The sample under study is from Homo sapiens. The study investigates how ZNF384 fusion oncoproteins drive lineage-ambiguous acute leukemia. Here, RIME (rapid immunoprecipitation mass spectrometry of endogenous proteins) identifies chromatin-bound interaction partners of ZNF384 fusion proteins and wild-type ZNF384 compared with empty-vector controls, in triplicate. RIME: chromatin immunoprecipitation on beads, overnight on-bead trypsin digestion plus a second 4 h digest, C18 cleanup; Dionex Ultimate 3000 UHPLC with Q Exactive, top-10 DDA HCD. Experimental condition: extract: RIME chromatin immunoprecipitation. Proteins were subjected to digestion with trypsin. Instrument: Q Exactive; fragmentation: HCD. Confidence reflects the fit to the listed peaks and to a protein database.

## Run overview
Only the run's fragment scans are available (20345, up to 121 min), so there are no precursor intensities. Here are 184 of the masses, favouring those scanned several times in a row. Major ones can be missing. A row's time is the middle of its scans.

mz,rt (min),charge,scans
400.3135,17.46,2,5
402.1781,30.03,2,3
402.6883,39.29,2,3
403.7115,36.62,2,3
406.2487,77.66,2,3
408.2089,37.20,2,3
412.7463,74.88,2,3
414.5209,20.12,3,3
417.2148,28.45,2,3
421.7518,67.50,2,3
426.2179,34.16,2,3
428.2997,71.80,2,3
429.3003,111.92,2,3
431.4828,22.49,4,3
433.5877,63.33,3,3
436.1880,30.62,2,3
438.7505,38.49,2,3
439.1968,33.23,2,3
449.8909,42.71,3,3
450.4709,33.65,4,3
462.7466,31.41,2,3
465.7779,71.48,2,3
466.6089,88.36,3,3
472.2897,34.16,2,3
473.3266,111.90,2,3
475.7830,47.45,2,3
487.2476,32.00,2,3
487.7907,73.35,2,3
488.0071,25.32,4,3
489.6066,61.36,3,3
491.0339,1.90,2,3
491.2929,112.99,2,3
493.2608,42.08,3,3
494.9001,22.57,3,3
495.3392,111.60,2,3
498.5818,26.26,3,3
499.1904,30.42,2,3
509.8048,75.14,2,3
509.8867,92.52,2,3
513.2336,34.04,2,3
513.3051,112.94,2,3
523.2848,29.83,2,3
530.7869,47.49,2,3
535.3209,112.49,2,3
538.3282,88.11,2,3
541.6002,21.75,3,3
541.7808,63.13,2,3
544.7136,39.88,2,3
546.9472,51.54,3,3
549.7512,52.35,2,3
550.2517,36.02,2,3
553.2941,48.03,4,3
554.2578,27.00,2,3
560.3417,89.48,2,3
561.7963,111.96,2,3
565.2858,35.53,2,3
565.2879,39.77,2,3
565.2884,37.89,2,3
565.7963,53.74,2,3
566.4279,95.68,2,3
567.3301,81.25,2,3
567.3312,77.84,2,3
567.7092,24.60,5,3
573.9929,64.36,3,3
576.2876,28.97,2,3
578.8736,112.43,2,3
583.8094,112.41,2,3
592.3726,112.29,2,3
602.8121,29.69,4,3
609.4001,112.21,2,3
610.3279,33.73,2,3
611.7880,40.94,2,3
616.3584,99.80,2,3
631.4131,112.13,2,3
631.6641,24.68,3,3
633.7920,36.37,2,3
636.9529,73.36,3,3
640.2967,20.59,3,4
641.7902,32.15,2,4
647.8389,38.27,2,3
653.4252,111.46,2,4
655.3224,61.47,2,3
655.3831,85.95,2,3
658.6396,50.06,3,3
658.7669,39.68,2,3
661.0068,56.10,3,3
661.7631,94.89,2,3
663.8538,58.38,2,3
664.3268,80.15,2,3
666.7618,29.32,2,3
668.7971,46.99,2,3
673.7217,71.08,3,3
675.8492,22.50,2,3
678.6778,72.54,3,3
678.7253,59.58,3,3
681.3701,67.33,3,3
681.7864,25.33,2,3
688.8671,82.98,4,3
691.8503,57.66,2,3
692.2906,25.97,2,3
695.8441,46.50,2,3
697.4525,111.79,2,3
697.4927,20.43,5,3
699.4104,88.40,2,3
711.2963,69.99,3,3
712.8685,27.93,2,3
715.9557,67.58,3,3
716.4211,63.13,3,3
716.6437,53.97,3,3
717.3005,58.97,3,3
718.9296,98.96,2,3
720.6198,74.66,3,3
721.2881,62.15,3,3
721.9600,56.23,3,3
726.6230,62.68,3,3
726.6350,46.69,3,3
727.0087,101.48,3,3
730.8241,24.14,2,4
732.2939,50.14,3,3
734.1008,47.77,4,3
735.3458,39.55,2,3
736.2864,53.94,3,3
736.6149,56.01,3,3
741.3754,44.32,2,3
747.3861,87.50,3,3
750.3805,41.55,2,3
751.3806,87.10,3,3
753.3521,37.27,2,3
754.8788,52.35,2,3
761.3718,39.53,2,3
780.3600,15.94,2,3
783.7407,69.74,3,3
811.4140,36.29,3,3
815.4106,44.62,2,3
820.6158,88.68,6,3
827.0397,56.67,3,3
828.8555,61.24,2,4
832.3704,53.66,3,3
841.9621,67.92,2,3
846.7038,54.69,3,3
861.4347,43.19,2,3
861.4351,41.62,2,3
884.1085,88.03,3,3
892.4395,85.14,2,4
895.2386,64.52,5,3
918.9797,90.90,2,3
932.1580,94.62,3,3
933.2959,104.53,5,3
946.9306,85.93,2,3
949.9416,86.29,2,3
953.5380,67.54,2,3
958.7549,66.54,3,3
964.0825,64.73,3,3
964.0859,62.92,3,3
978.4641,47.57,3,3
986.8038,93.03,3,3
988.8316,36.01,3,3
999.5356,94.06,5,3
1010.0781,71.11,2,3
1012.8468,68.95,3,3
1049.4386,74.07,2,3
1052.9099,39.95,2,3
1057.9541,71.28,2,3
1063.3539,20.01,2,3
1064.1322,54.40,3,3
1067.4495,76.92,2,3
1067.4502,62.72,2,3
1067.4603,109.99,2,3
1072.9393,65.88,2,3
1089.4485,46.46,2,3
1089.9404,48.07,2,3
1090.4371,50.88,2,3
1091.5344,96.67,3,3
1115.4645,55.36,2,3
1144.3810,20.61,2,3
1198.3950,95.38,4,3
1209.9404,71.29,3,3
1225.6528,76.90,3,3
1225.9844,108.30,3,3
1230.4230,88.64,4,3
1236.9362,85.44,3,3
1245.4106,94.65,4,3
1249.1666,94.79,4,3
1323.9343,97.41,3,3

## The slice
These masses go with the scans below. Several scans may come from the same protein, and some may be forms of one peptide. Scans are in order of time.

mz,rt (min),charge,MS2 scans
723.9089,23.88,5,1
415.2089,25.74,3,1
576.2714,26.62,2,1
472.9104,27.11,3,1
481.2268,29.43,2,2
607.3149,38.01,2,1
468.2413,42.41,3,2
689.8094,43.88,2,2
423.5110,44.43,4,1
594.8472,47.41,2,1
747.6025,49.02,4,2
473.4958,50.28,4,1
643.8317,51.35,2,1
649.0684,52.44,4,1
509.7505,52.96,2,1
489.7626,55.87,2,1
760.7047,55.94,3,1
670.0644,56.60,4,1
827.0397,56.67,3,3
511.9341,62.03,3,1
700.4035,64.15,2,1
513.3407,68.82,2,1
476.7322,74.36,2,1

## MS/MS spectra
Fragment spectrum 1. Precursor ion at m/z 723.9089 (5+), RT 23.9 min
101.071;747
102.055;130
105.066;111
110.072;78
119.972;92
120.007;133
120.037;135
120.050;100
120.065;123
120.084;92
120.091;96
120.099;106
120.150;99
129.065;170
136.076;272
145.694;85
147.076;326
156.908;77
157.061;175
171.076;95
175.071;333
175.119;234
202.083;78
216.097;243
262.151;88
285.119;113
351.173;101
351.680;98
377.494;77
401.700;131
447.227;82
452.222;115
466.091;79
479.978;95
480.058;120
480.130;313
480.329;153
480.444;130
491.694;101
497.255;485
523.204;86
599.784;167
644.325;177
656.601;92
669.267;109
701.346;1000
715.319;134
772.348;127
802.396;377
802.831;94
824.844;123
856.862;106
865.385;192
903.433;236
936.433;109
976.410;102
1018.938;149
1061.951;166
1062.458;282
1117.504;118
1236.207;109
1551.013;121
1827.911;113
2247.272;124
Peptide: SSQSNYGQHGSGSSQSSGYGQ[Deamidated]HGSSSGQTTGFGQHR (prob. 80%); else SSQSNYGQHGSGSSQSSGYGQHGSSSGQ[Deamidated]TTGFGQHR (prob. 5%); else something unlisted (prob. 15%)
Protein: Filaggrin-2 (FLG2, Q5D862), a common contaminant
What each peak is for the first candidate:
- y6, 701.346
- imm(Q), 101.071
- y4, 497.255
- y7, 802.396
- b2, 175.071
- a2, 147.076
- y21^2, 1062.458
- imm(Y), 136.076
- int(SQ), 216.097
- y8, 903.433
- y1, 175.119
- y17^2, 865.385
- y5, 644.325
- b2-H2O, 157.061
- y20^2, 1018.938
- y7^2, 401.700
- y15^2, 772.348
- y8^2, 452.222
- b3-H2O, 285.119
- y17-NH3^2, 856.862
- y6^2, 351.173
- imm(H), 110.072
- int(SN), 202.083

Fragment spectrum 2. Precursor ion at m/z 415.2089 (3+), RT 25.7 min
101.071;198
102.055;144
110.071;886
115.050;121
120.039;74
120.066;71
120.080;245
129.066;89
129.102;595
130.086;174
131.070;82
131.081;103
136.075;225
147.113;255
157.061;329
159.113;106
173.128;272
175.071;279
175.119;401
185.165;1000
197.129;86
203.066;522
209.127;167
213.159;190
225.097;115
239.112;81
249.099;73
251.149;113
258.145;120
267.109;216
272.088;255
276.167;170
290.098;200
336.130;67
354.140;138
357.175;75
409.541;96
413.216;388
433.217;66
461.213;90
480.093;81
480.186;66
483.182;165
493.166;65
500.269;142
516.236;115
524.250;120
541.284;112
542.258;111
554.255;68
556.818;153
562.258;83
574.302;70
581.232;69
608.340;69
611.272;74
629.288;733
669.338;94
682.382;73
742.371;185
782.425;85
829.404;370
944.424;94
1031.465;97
Peptide: LVSDSLSEHEK (prob. 99%)
Protein: Zinc finger RNA-binding protein (ZFR, Q96KR1)
What each peak is:
- a2, 185.165
- imm(H), 110.071
- y5, 629.288
- y1-H2O, 129.102
- int(SD), 203.066
- y3, 413.216
- y7, 829.404
- int(SD-CO), 175.071
- y1, 147.113
- int(SDS-H2O), 272.088
- int(EH), 267.109
- int(SDS), 290.098
- b2, 213.159
- y6, 742.371
- y1-NH3, 130.086
- int(SEHE), 483.182
- imm(E), 102.055
- int(SEH), 354.140
- y4-H2O, 524.250
- y2-H2O, 258.145
- y9^2, 516.236
- y4, 542.258
- y9, 1031.465
- y8, 944.424
- int(EH-CO), 239.112
- y5-H2O, 611.272
- int(EH-H2O), 249.099
- int(SEH-H2O), 336.130

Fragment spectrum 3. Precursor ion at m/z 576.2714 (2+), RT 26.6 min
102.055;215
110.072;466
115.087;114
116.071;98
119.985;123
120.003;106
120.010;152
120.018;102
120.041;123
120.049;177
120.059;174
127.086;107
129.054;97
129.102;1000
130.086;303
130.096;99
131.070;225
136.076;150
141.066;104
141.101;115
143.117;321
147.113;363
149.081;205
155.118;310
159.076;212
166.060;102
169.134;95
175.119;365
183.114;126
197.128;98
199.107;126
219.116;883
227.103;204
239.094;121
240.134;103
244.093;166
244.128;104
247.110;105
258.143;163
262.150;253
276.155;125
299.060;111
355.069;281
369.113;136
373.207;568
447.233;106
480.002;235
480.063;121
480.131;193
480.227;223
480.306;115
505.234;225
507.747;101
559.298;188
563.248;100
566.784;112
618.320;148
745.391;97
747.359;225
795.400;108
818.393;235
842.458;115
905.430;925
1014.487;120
Peptide: M[Oxidation]VSAEISENR (prob. 99%)
Protein: Splicing regulator SDE2 (SDE2, Q6IQ49)
What each peak is:
- y8, 905.430
- a2, 219.116
- y1, 175.119
- y7, 818.393
- y4, 505.234
- y6, 747.359
- imm(E), 102.055
- a1, 120.049
- int(VSA), 258.143
- y5, 618.320
- b2-CH4SO, 183.114
- b2, 247.110
- int(VSA-H2O), 240.134

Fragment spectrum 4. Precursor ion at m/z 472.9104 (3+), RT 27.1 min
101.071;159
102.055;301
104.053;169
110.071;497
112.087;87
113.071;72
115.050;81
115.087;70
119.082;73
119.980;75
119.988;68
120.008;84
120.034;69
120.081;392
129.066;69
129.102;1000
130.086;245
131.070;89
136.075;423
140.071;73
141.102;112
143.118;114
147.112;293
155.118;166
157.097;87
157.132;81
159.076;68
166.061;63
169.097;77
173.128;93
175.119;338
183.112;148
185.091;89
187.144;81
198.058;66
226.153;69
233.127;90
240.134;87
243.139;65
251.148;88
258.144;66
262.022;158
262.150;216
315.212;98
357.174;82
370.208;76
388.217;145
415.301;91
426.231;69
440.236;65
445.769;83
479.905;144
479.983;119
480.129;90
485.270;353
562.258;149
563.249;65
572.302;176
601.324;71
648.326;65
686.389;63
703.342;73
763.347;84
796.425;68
Peptide: TQKGELGMSPPGSK (prob. 90%)
Protein: Chromobox protein homolog 2 (CBX2, Q14781)
What each peak is:
- y1-H2O, 129.102
- y5, 485.270
- imm(E), 102.055
- y1, 147.112
- y1-NH3, 130.086
- y6, 572.302
- imm(M), 104.053
- imm(Q), 101.071
- y4, 388.217
- y4-H2O, 370.208
- y7, 703.342
- y5^2, 243.139

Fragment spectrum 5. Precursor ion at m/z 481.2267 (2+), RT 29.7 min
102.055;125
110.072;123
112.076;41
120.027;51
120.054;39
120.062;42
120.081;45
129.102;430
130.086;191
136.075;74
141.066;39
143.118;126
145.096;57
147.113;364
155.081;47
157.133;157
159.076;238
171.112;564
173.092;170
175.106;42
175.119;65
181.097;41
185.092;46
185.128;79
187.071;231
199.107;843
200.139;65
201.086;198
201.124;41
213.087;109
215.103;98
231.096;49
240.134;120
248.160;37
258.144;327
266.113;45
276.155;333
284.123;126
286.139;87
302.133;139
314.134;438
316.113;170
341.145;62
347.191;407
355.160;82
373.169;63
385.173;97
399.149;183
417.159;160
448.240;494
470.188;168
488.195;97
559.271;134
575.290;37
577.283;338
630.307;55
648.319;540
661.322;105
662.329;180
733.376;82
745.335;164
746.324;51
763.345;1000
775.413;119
Peptide: [Formyl]-AVDAETAEK (prob. 90%)
Protein: Immunoglobulin G-binding protein G (spg, P06654, Streptococcus sp.), a common contaminant
What each peak is:
- y7, 763.345
- b2, 199.107
- a2, 171.112
- y6, 648.319
- y4, 448.240
- b3, 314.134
- y1-H2O, 129.102
- y3, 347.191
- y1, 147.113
- y5, 577.283
- y2, 276.155
- y2-H2O, 258.144
- int(DA-CO), 159.076
- int(DA), 187.071
- int(AE), 201.086
- y1-NH3, 130.086
- int(DAE), 316.113
- int(TA), 173.092
- y7-H2O, 745.335
- int(DAET), 417.159
- int(AET), 302.133
- y5-H2O, 559.271
- int(AET-H2O), 284.123
- imm(E), 102.055
- int(ET-H2O), 213.087
- int(VD), 215.103
- b4, 385.173
- a3, 286.139
- y7-H2O^2, 373.169
- int(TA-CO), 145.096
- y6-H2O, 630.307
- y7-NH3, 746.324
- int(ET), 231.096
- int(TA-H2O), 155.081
- b2-H2O, 181.097

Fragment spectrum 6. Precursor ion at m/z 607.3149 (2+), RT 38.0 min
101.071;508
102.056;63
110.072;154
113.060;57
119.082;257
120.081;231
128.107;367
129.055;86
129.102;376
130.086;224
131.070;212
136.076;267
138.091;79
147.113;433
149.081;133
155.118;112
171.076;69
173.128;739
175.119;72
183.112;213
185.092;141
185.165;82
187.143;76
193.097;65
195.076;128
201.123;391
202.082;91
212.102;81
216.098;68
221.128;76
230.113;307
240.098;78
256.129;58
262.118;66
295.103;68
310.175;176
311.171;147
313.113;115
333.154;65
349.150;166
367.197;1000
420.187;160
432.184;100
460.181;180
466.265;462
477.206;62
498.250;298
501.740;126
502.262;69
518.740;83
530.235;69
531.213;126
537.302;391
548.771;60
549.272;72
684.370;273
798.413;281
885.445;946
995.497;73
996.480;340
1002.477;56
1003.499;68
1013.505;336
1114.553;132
Peptide: VTQSNFAVGYK (prob. 99%)
Protein: Non-selective voltage-gated ion channel VDAC1 (VDAC1, P21796)
What each peak is:
- y3, 367.197
- y8, 885.445
- a2, 173.128
- imm(Q), 101.071
- y4, 466.265
- y1, 147.113
- y5, 537.302
- b2, 201.123
- y1-H2O, 129.102
- y9-NH3, 996.480
- y9, 1013.505
- int(TQ), 230.113
- y9-H2O^2, 498.250
- y7, 798.413
- y6, 684.370
- imm(Y), 136.076
- imm(F), 120.081
- y1-NH3, 130.086
- b2-H2O, 183.112
- y2, 310.175
- int(SNF), 349.150
- int(SNFA), 420.187
- b3-H2O, 311.171
- y10, 1114.553
- int(SN), 202.082
- int(TQ-H2O), 212.102
- y9-H2O, 995.497
- y10-H2O^2 13C, 549.272
- int(QS), 216.098
- int(NF), 262.118
- int(NFA), 333.154
- int(QSNF), 477.206
- y10-H2O^2, 548.771

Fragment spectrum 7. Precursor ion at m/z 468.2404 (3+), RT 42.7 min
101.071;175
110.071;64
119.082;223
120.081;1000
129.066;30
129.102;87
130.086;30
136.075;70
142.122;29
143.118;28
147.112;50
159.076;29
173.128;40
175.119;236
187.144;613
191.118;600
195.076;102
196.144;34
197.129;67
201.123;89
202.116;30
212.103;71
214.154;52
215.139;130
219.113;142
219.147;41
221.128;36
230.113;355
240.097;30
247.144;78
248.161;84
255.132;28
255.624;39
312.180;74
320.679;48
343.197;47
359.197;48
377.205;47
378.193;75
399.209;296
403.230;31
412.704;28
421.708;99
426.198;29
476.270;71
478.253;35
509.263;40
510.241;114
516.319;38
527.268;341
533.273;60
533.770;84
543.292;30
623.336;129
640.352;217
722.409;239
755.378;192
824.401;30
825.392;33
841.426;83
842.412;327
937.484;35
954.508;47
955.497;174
Peptide: GFPQPILSEDGSR (prob. 35%); else something unlisted (prob. 65%)
Protein: Myoferlin (MYOF, Q9NZM1), if the peptide is right
What each peak is:
- imm(F), 120.081
- b5, 527.268
- y1, 175.119
- b6, 640.352
- imm(Q), 101.071
- y9-H2O, 955.497
- b5-NH3, 510.241
- y9-H2O^2, 478.253

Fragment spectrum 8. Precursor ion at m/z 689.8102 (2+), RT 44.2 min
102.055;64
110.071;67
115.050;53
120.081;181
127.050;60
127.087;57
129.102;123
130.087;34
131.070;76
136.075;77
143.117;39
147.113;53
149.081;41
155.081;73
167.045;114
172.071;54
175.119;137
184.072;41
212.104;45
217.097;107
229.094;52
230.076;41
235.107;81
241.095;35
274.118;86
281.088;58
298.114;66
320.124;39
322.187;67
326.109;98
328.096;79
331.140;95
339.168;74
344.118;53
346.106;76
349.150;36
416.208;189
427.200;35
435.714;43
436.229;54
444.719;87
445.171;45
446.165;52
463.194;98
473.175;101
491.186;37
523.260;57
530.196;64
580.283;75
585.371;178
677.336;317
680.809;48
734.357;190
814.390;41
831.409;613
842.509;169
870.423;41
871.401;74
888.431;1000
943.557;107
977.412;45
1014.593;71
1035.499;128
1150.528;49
Peptide: GGGGN[Deamidated]FGPGPGSNFR (prob. 99%)
Protein: Heterogeneous nuclear ribonucleoproteins A2/B1 (HNRNPA2B1, P22626)
What each peak is:
- y9, 888.431
- y8, 831.409
- y6, 677.336
- y7, 734.357
- y8^2, 416.208
- imm(F), 120.081
- y1, 175.119
- y10, 1035.499
- b6-H2O, 473.175
- a6, 463.194
- b5-H2O, 326.109
- int(SNF-H2O), 331.140
- y9^2, 444.719
- y5, 580.283
- y9-NH3, 871.401
- int(GP), 155.081
- y2, 322.187
- b7-H2O, 530.196
- y4, 523.260
- int(GP-CO), 127.087
- b3, 172.071
- y3, 436.229
- b2, 115.050
- b5, 344.118
- b4, 229.094
- y11, 1150.528
- parent-H2O^2, 680.809
- int(GPG), 212.104
- y9-H2O^2, 435.714
- int(GGN[Deamidated]), 230.076
- y8-NH3, 814.390
- y9-H2O, 870.423
- int(GN[Deamidated]F), 320.124
- b6, 491.186
- int(SNF), 349.150

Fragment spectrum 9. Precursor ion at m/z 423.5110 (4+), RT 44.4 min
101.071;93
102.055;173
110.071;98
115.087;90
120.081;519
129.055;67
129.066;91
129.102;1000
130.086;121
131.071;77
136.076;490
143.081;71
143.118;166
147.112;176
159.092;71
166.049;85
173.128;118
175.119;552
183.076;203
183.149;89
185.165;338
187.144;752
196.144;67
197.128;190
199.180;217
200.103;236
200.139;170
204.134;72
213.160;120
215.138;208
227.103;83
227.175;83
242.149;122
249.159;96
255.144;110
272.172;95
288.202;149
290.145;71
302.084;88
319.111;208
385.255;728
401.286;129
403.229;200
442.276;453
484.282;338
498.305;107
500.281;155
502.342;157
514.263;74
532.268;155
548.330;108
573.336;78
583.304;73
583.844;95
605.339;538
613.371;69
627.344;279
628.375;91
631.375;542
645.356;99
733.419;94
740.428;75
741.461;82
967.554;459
Peptide: AQILVAKPELKDPIR (prob. 99%)
Protein: Chromobox protein homolog 2 (CBX2, Q14781)
What each peak is:
- y3, 385.255
- y1, 175.119
- y8, 967.554
- y8^2, 484.282
- b2, 200.103
- b2-NH3, 183.076
- imm(E), 102.055
- y4, 500.281
- y2, 288.202
- y9^2, 548.330
- y10^2, 583.844
- imm(Q), 101.071
- y5, 628.375
- y6, 741.461
- int(PELKD), 583.304

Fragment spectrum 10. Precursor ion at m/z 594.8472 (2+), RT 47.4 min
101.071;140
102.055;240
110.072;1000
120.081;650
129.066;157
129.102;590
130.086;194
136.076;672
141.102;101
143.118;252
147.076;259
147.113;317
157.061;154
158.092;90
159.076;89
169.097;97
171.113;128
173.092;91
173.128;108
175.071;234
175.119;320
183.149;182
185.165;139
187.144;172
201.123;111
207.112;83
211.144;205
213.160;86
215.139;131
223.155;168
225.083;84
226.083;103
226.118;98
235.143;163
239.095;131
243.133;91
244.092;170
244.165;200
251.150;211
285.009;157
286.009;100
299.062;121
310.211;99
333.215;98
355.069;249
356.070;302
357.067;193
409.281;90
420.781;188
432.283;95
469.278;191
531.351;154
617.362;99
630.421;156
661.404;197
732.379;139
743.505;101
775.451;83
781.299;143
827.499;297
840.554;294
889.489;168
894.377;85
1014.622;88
Peptide: SSSSPLVVVSVK (prob. 99%)
Protein: RAD51-associated protein 1 (RAD51AP1, Q96B01)
What each peak is:
- y1-H2O, 129.102
- y1, 147.113
- y8, 840.554
- a2, 147.076
- b2, 175.071
- y1-NH3, 130.086
- y8^2, 420.781
- b3-H2O, 244.092
- y6, 630.421
- y5, 531.351
- b2-H2O, 157.061
- y7, 743.505
- int(PLV), 310.211
- y3, 333.215
- y4, 432.283
- int(PLVV), 409.281
- y10, 1014.622

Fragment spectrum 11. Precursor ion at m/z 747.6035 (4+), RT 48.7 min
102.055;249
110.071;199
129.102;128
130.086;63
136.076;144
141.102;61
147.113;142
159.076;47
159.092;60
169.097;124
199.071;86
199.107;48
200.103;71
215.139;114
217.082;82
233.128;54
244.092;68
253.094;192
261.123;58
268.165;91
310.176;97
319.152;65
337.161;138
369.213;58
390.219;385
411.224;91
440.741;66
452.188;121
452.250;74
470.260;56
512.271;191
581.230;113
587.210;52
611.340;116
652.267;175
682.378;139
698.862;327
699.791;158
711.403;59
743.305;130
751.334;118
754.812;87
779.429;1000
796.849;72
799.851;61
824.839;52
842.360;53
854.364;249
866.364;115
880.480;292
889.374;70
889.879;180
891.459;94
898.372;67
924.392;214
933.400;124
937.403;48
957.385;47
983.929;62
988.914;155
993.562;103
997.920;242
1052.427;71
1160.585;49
Peptide: no confident match

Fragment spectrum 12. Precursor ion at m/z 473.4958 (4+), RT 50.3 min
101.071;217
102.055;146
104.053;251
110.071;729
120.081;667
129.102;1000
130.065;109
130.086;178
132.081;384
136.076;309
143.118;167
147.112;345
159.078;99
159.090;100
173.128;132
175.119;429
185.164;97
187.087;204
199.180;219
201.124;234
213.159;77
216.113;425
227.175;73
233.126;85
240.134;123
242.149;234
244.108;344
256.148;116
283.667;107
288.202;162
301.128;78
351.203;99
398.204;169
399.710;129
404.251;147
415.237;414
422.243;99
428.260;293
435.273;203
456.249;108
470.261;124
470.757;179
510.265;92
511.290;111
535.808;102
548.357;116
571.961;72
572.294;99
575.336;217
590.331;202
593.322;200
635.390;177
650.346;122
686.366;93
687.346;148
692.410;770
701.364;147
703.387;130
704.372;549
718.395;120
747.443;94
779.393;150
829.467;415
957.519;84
Peptide: LKGEMM[Oxidation]DLQHGSLFLR (prob. 60%); else LKGEM[Oxidation]MDLQHGSLFLR (prob. 40%)
Protein: L-lactate dehydrogenase A chain (LDHA, P00338)
What each peak is for the first candidate:
- y6, 692.410
- imm(H), 110.071
- imm(F), 120.081
- y1, 175.119
- y7, 829.467
- y7^2, 415.237
- imm(M), 104.053
- imm(Q), 101.071
- y3, 435.273
- y10^2, 593.322
- y8-NH3^2, 470.757
- y5, 635.390
- y2, 288.202
- imm(E), 102.055
- y8-H2O^2, 470.261
- y4, 548.357
- y9^2, 535.808
- y8, 957.519

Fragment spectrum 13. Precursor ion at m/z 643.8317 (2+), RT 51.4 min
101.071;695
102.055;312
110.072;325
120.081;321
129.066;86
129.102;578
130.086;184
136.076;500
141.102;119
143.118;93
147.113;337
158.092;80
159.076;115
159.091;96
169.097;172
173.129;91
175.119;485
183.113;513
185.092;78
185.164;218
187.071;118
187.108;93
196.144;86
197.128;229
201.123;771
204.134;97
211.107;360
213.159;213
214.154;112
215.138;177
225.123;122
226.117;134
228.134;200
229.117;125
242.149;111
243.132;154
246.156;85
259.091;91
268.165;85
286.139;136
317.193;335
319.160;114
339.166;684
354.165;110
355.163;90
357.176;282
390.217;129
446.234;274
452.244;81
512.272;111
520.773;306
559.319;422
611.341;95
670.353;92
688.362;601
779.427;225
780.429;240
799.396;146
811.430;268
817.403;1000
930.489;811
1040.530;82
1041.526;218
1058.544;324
Peptide: EVQLEELEAAR (prob. 99%)
Protein: Galactokinase (GALK1, P51570)
What each peak is:
- y7, 817.403
- y8, 930.489
- a2, 201.123
- imm(Q), 101.071
- b3-H2O, 339.166
- y6, 688.362
- y1, 175.119
- y5, 559.319
- b2-H2O, 211.107
- y3, 317.193
- y9, 1058.544
- a1, 102.055
- y9-H2O^2, 520.773
- b3, 357.176
- y4, 446.234
- int(VQ), 228.134
- int(LE-CO), 215.138
- int(LE), 243.132
- y7-H2O, 799.396
- b2, 229.117
- int(LE-H2O), 225.123
- int(QL-CO), 214.154
- int(QL), 242.149
- y6-H2O, 670.353
- int(EE), 259.091
- y2, 246.156
- y9-H2O, 1040.530
- y1-NH3, 158.092

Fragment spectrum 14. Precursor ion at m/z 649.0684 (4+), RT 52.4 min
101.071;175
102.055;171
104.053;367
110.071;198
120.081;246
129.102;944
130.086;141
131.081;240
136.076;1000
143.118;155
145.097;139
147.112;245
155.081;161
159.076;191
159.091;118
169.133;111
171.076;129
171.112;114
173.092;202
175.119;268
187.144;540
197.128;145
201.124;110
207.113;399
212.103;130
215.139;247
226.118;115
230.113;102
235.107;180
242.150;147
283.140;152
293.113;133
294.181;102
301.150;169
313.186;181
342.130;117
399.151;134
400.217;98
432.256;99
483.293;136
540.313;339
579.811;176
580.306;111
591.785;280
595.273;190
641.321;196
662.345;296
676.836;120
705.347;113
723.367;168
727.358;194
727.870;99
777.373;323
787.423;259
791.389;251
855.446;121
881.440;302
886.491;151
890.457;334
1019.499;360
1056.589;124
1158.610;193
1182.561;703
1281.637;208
Peptide: SAKPVGPEDMGATAVYELDTEKER (prob. 99%)
Protein: E3 ubiquitin-protein ligase RNF113A (RNF113A, O15541)
What each peak is:
- imm(Y), 136.076
- y9, 1182.561
- imm(M), 104.053
- y8, 1019.499
- b6, 540.313
- y7, 890.457
- y6, 777.373
- b9, 881.440
- y5, 662.345
- y9^2, 591.785
- y1, 175.119
- y14^2, 791.389
- a2, 131.081
- y10, 1281.637
- int(AT), 173.092
- y10^2, 641.321
- y12^2, 727.358
- b2, 159.076
- int(PVGPED), 595.273
- imm(E), 102.055
- int(GATA), 301.150
- int(GP), 155.081
- int(AV-CO), 143.118
- b5^2, 242.150
- int(PV), 197.128
- int(AT-CO), 145.097
- b5, 483.293
- int(GPED), 399.151
- int(YE), 293.113
- int(GAT-H2O), 212.103
- y11^2, 676.836
- int(PED), 342.130
- int(AV), 171.112
- int(PV-CO), 169.133
- int(GAT), 230.113
- y3, 432.256

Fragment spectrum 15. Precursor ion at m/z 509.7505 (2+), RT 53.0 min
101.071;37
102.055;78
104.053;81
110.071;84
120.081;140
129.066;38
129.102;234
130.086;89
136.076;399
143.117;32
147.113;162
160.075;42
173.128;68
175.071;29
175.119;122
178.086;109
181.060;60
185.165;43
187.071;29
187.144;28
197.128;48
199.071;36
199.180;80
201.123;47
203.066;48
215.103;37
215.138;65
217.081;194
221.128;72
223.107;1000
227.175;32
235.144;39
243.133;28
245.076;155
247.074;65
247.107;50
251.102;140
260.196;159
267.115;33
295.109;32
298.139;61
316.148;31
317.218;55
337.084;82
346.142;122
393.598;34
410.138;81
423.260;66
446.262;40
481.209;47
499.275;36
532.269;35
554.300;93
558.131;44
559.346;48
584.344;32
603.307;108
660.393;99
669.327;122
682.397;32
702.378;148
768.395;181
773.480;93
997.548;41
Peptide: SYVDMYLK (prob. 99%)
Protein: DNA topoisomerase 2-alpha (TOP2A, P11388)
What each peak is:
- a2, 223.107
- imm(Y), 136.076
- y1-H2O, 129.102
- y6, 768.395
- y1, 147.113
- y2, 260.196
- b2, 251.102
- y5, 669.327
- int(VDM), 346.142
- y4, 554.300
- y1-NH3, 130.086
- imm(M), 104.053
- int(DMY), 410.138
- y3, 423.260
- int(DM), 247.074
- int(VD), 215.103
- int(MY-CO), 267.115
- int(MY), 295.109

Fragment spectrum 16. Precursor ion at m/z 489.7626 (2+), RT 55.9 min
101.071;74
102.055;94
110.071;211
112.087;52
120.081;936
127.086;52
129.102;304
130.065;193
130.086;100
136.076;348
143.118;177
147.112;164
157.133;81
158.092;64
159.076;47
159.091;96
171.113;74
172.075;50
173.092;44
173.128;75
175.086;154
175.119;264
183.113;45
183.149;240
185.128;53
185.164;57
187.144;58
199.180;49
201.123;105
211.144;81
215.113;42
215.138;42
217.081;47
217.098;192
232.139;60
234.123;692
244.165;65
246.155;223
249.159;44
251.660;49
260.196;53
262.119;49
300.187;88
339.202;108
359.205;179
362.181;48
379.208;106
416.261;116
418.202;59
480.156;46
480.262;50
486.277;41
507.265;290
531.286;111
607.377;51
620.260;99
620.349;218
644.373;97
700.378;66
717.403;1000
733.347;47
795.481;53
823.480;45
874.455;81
Peptide: NFPLQFGR (prob. 99%)
Protein: CWF19-like protein 1 (CWF19L1, Q69YN2)
What each peak is:
- y6, 717.403
- imm(F), 120.081
- a2, 234.123
- y4, 507.265
- y1, 175.119
- int(PL-CO), 183.149
- y5, 620.349
- y6^2, 359.205
- int(PLQ), 339.202
- y3, 379.208
- int(PL), 211.144
- imm(Q), 101.071
- y6-NH3, 700.378
- y1-NH3, 158.092
- y2, 232.139
- imm(R-NH3), 112.087
- b2, 262.119
- y3-NH3, 362.181
- y2-NH3, 215.113

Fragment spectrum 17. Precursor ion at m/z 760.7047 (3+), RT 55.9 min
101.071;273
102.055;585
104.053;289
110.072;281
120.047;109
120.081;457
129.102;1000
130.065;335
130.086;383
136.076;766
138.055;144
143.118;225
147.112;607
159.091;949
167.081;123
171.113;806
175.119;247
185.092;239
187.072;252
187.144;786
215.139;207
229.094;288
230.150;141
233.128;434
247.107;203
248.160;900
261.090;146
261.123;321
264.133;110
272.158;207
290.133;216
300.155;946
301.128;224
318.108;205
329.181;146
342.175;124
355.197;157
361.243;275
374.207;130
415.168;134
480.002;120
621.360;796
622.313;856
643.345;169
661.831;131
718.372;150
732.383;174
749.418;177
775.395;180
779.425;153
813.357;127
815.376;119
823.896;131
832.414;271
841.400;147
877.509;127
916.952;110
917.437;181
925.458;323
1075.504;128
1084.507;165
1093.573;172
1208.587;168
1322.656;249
Peptide: LGEMWNNLNDSEKQPYITK (prob. 99%)
Protein: High mobility group protein B3 (HMGB3, O15347)
What each peak is:
- y1-H2O, 129.102
- imm(W), 159.091
- b3, 300.155
- y2, 248.160
- b2, 171.113
- y5, 621.360
- int(IT-CO), 187.144
- imm(Y), 136.076
- y1, 147.112
- imm(E), 102.055
- int(PY-CO), 233.128
- y1-NH3, 130.086
- y15^2, 925.458
- int(PY), 261.123
- imm(M), 104.053
- int(NN), 229.094
- y3, 361.243
- imm(Q), 101.071
- y14^2, 832.414
- int(GE), 187.072
- y11, 1322.656
- a2, 143.118
- int(WN), 301.128
- a3, 272.158
- int(IT), 215.139
- y13^2, 775.395
- y6, 749.418
- y12^2, 718.372
- int(EM), 261.090
- y2-H2O, 230.150
- y11^2, 661.831
- y14-NH3^2, 823.896
- int(PYI), 374.207
- y18-NH3^2, 1075.504
- y7, 877.509
- int(NNL), 342.175

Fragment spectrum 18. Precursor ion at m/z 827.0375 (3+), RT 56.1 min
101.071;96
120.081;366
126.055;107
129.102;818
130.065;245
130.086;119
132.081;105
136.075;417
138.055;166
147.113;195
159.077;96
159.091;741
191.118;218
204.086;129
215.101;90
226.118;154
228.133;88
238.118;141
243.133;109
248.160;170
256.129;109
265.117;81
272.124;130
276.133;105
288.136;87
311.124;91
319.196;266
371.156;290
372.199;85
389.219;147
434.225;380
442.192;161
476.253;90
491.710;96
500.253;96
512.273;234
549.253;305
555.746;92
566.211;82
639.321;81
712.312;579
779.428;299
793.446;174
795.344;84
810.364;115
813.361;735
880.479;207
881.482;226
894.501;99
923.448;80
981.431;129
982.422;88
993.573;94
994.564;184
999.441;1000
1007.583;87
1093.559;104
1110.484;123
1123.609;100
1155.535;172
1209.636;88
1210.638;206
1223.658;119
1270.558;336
Peptide: AFKQ[Deamidated]YANDNGVDGVWTYDDATK (prob. 45%); else AFKQYANDN[Deamidated]GVDGVWTYDDATK (prob. 40%); else AFKQYAN[Deamidated]DNGVDGVWTYDDATK (prob. 10%)
Protein: Immunoglobulin G-binding protein G (spg, P06654, Streptococcus sp.), a common contaminant
What each peak is for the first candidate:
- y8, 999.441
- y1-H2O, 129.102
- imm(W), 159.091
- y7, 813.361
- y6, 712.312
- imm(Y), 136.075
- y4, 434.225
- imm(F), 120.081
- y11, 1270.558
- y5, 549.253
- y3, 319.196
- a2, 191.118
- y1, 147.113
- y10, 1155.535
- y2, 248.160
- int(GVD), 272.124
- y8-H2O, 981.431
- b10, 1110.484
- y1-NH3, 130.086
- y8-NH3^2, 491.710
- b10^2, 555.746
- int(VD), 215.101
- b4, 476.253
- y8-NH3, 982.422
- int(WT), 288.136
- y7-H2O, 795.344
- int(TY), 265.117

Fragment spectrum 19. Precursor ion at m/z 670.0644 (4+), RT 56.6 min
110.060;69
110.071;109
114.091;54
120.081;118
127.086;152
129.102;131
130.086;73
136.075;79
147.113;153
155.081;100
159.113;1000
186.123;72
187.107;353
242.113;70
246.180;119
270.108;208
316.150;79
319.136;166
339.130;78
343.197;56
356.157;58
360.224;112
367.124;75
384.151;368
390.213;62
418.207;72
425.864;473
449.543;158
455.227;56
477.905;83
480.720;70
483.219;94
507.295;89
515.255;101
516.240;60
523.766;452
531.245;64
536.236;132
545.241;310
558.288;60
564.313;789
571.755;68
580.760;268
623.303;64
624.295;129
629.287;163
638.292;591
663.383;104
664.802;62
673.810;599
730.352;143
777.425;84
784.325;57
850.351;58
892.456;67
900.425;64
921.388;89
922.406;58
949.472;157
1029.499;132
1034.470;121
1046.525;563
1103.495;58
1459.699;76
Peptide: no peptide assigned

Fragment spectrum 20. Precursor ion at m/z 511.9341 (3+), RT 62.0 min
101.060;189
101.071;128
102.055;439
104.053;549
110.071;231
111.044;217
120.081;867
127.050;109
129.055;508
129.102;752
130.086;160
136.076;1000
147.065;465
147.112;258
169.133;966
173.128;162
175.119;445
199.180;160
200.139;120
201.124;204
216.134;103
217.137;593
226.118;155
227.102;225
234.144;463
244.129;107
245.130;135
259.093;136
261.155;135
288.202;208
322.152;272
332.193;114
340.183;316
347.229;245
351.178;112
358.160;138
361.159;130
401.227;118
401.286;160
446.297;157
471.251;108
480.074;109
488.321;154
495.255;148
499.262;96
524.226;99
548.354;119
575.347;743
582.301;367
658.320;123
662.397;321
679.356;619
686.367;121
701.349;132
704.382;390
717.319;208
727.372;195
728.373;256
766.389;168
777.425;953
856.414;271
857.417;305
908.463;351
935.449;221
Peptide: MDKVGDALEEVLSK (prob. 99%)
Protein: Growth arrest and DNA damage-inducible protein GADD45 alpha (GADD45A, P24522)
What each peak is:
- y1-H2O, 129.102
- imm(M), 104.053
- y2, 234.144
- imm(E), 102.055
- y6, 704.382
- y1, 147.112
- y3, 347.229
- b7, 717.319
- y1-NH3, 130.086
- y4, 446.297
- y6-H2O, 686.367
- y2-H2O, 216.134

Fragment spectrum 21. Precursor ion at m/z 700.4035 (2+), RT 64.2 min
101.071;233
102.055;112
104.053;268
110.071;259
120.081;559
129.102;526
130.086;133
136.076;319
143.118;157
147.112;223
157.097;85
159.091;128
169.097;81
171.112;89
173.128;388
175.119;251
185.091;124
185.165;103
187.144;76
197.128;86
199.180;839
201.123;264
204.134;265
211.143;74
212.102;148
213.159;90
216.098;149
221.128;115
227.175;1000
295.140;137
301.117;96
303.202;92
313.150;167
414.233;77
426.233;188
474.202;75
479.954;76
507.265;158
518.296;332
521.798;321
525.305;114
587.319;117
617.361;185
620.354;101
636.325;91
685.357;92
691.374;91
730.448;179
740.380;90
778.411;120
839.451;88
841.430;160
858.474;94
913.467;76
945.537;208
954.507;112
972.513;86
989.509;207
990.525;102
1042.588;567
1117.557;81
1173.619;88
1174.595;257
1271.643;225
Peptide: LLMPSQLVSQVGK (prob. 99%)
Protein: DNA damage-inducible transcript 4 protein (DDIT4, Q9NX09)
What each peak is:
- b2, 227.175
- a2, 199.180
- y10, 1042.588
- y1-H2O, 129.102
- y5, 518.296
- y10^2, 521.798
- imm(M), 104.053
- y2, 204.134
- imm(Q), 101.071
- y1, 147.112
- y9, 945.537
- int(PSQL), 426.233
- y6, 617.361
- y7, 730.448
- int(PSQ), 313.150
- int(PSQ-H2O), 295.140
- y1-NH3, 130.086
- y11^2, 587.319
- int(PSQLV), 525.305
- y3, 303.202
- y11, 1173.619
- y4-NH3, 414.233

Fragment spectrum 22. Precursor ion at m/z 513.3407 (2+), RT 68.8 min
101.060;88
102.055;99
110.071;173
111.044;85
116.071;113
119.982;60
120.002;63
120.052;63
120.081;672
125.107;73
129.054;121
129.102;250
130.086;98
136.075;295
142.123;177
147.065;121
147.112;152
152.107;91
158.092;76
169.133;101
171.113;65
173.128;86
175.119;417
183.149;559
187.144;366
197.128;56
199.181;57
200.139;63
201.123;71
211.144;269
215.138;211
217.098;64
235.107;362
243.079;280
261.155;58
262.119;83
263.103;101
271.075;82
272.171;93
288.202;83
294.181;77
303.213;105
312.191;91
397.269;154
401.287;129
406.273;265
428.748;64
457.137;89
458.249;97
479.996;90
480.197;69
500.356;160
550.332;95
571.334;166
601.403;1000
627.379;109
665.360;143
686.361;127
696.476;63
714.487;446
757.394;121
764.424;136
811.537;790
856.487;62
Peptide: LTPLTVLLR (prob. 99%)
Protein: Bromodomain-containing protein 1 (BRD1, O95696)
What each peak is:
- y5, 601.403
- y7, 811.537
- y6, 714.487
- y1, 175.119
- a2, 187.144
- y7^2, 406.273
- b2, 215.138
- y4, 500.356
- y7-H2O^2, 397.269
- y3, 401.287
- b3, 312.191
- y2, 288.202
- b3-H2O, 294.181
- y1-NH3, 158.092
- y6-H2O, 696.476
- b2-H2O, 197.128

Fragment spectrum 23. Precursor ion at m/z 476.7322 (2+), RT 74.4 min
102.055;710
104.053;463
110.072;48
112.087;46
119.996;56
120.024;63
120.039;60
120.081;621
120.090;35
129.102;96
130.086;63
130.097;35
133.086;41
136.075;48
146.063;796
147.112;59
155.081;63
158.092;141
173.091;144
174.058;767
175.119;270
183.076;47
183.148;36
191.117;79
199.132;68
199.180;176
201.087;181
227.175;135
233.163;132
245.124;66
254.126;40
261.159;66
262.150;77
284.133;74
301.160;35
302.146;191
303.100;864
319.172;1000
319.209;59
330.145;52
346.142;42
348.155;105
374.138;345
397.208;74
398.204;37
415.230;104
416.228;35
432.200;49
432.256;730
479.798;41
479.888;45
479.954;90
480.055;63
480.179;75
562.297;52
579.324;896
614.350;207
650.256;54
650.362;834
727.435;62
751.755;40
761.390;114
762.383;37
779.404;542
Peptide: [Acetyl]-MEAFLGSR (prob. 99%)
Protein: Proteasome subunit beta type-4 (PSMB4, P28070)
What each peak is:
- y3, 319.172
- y5, 579.324
- b2, 303.100
- y6, 650.362
- a1, 146.063
- b1, 174.058
- y4, 432.256
- imm(E), 102.055
- imm(F), 120.081
- y7, 779.404
- imm(M), 104.053
- b3, 374.138
- y1, 175.119
- y3-NH3, 302.146
- int(EA), 201.087
- int(EA-CO), 173.091
- y1-NH3, 158.092
- int(FL-CO), 233.163
- y7-H2O, 761.390
- int(EAF), 348.155
- y4-NH3, 415.230
- y2, 262.150
- y2-NH3, 245.124
- int(FL), 261.159
- y5-NH3, 562.297
- int(EAF-H2O), 330.145
- int(EA-H2O), 183.076
- imm(R-NH3), 112.087
- a3, 346.142
- y7-NH3, 762.383
- y3-H2O, 301.160

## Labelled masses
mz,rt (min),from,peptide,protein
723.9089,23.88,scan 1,SSQSNYGQHGSGSSQSSGYGQ[Deamidated]HGSSSGQTTGFGQHR (site uncertain),"FLG2, a contaminant"
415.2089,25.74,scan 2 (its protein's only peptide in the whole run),LVSDSLSEHEK,ZFR (rests on one peptide)
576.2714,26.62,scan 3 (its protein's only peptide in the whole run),M[Oxidation]VSAEISENR,SDE2 (rests on one peptide)
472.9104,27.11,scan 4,TQKGELGMSPPGSK,CBX2
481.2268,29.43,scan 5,[Formyl]-AVDAETAEK,"spg of Streptococcus sp., a contaminant"
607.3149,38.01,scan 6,VTQSNFAVGYK,VDAC1
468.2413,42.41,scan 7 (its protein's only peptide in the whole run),GFPQPILSEDGSR (only a guess),"MYOF, if the peptide is right (rests on one peptide)"
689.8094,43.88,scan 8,GGGGN[Deamidated]FGPGPGSNFR,HNRNPA2B1
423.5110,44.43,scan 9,AQILVAKPELKDPIR,CBX2
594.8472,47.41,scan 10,SSSSPLVVVSVK,RAD51AP1
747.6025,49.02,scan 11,unknown,-
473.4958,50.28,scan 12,LKGEMM[Oxidation]DLQHGSLFLR (site uncertain),LDHA
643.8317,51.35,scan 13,EVQLEELEAAR,GALK1
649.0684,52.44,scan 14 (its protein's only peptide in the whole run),SAKPVGPEDMGATAVYELDTEKER,RNF113A (rests on one peptide)
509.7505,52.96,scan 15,SYVDMYLK,TOP2A
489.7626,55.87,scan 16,NFPLQFGR,CWF19L1
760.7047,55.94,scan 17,LGEMWNNLNDSEKQPYITK,HMGB3
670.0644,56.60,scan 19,unknown,-
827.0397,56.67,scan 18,AFKQ[Deamidated]YANDNGVDGVWTYDDATK (site uncertain),"spg of Streptococcus sp., a contaminant"
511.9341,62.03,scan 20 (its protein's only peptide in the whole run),MDKVGDALEEVLSK,GADD45A (rests on one peptide)
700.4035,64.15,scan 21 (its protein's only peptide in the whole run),LLMPSQLVSQVGK,DDIT4 (rests on one peptide)
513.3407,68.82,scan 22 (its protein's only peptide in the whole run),LTPLTVLLR,BRD1 (rests on one peptide)
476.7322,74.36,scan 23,[Acetyl]-MEAFLGSR,PSMB4

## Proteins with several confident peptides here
- Scans 4 and 9: 2 peptides of Chromobox protein homolog 2 (CBX2, Q14781). These scans cover residues 147-161 and 294-307 of its 532 residues.
- Scans 5 and 18: 2 peptides of Immunoglobulin G-binding protein G (spg, P06654, Streptococcus sp.), a common contaminant. These scans cover residues 316-346 of its 448 residues.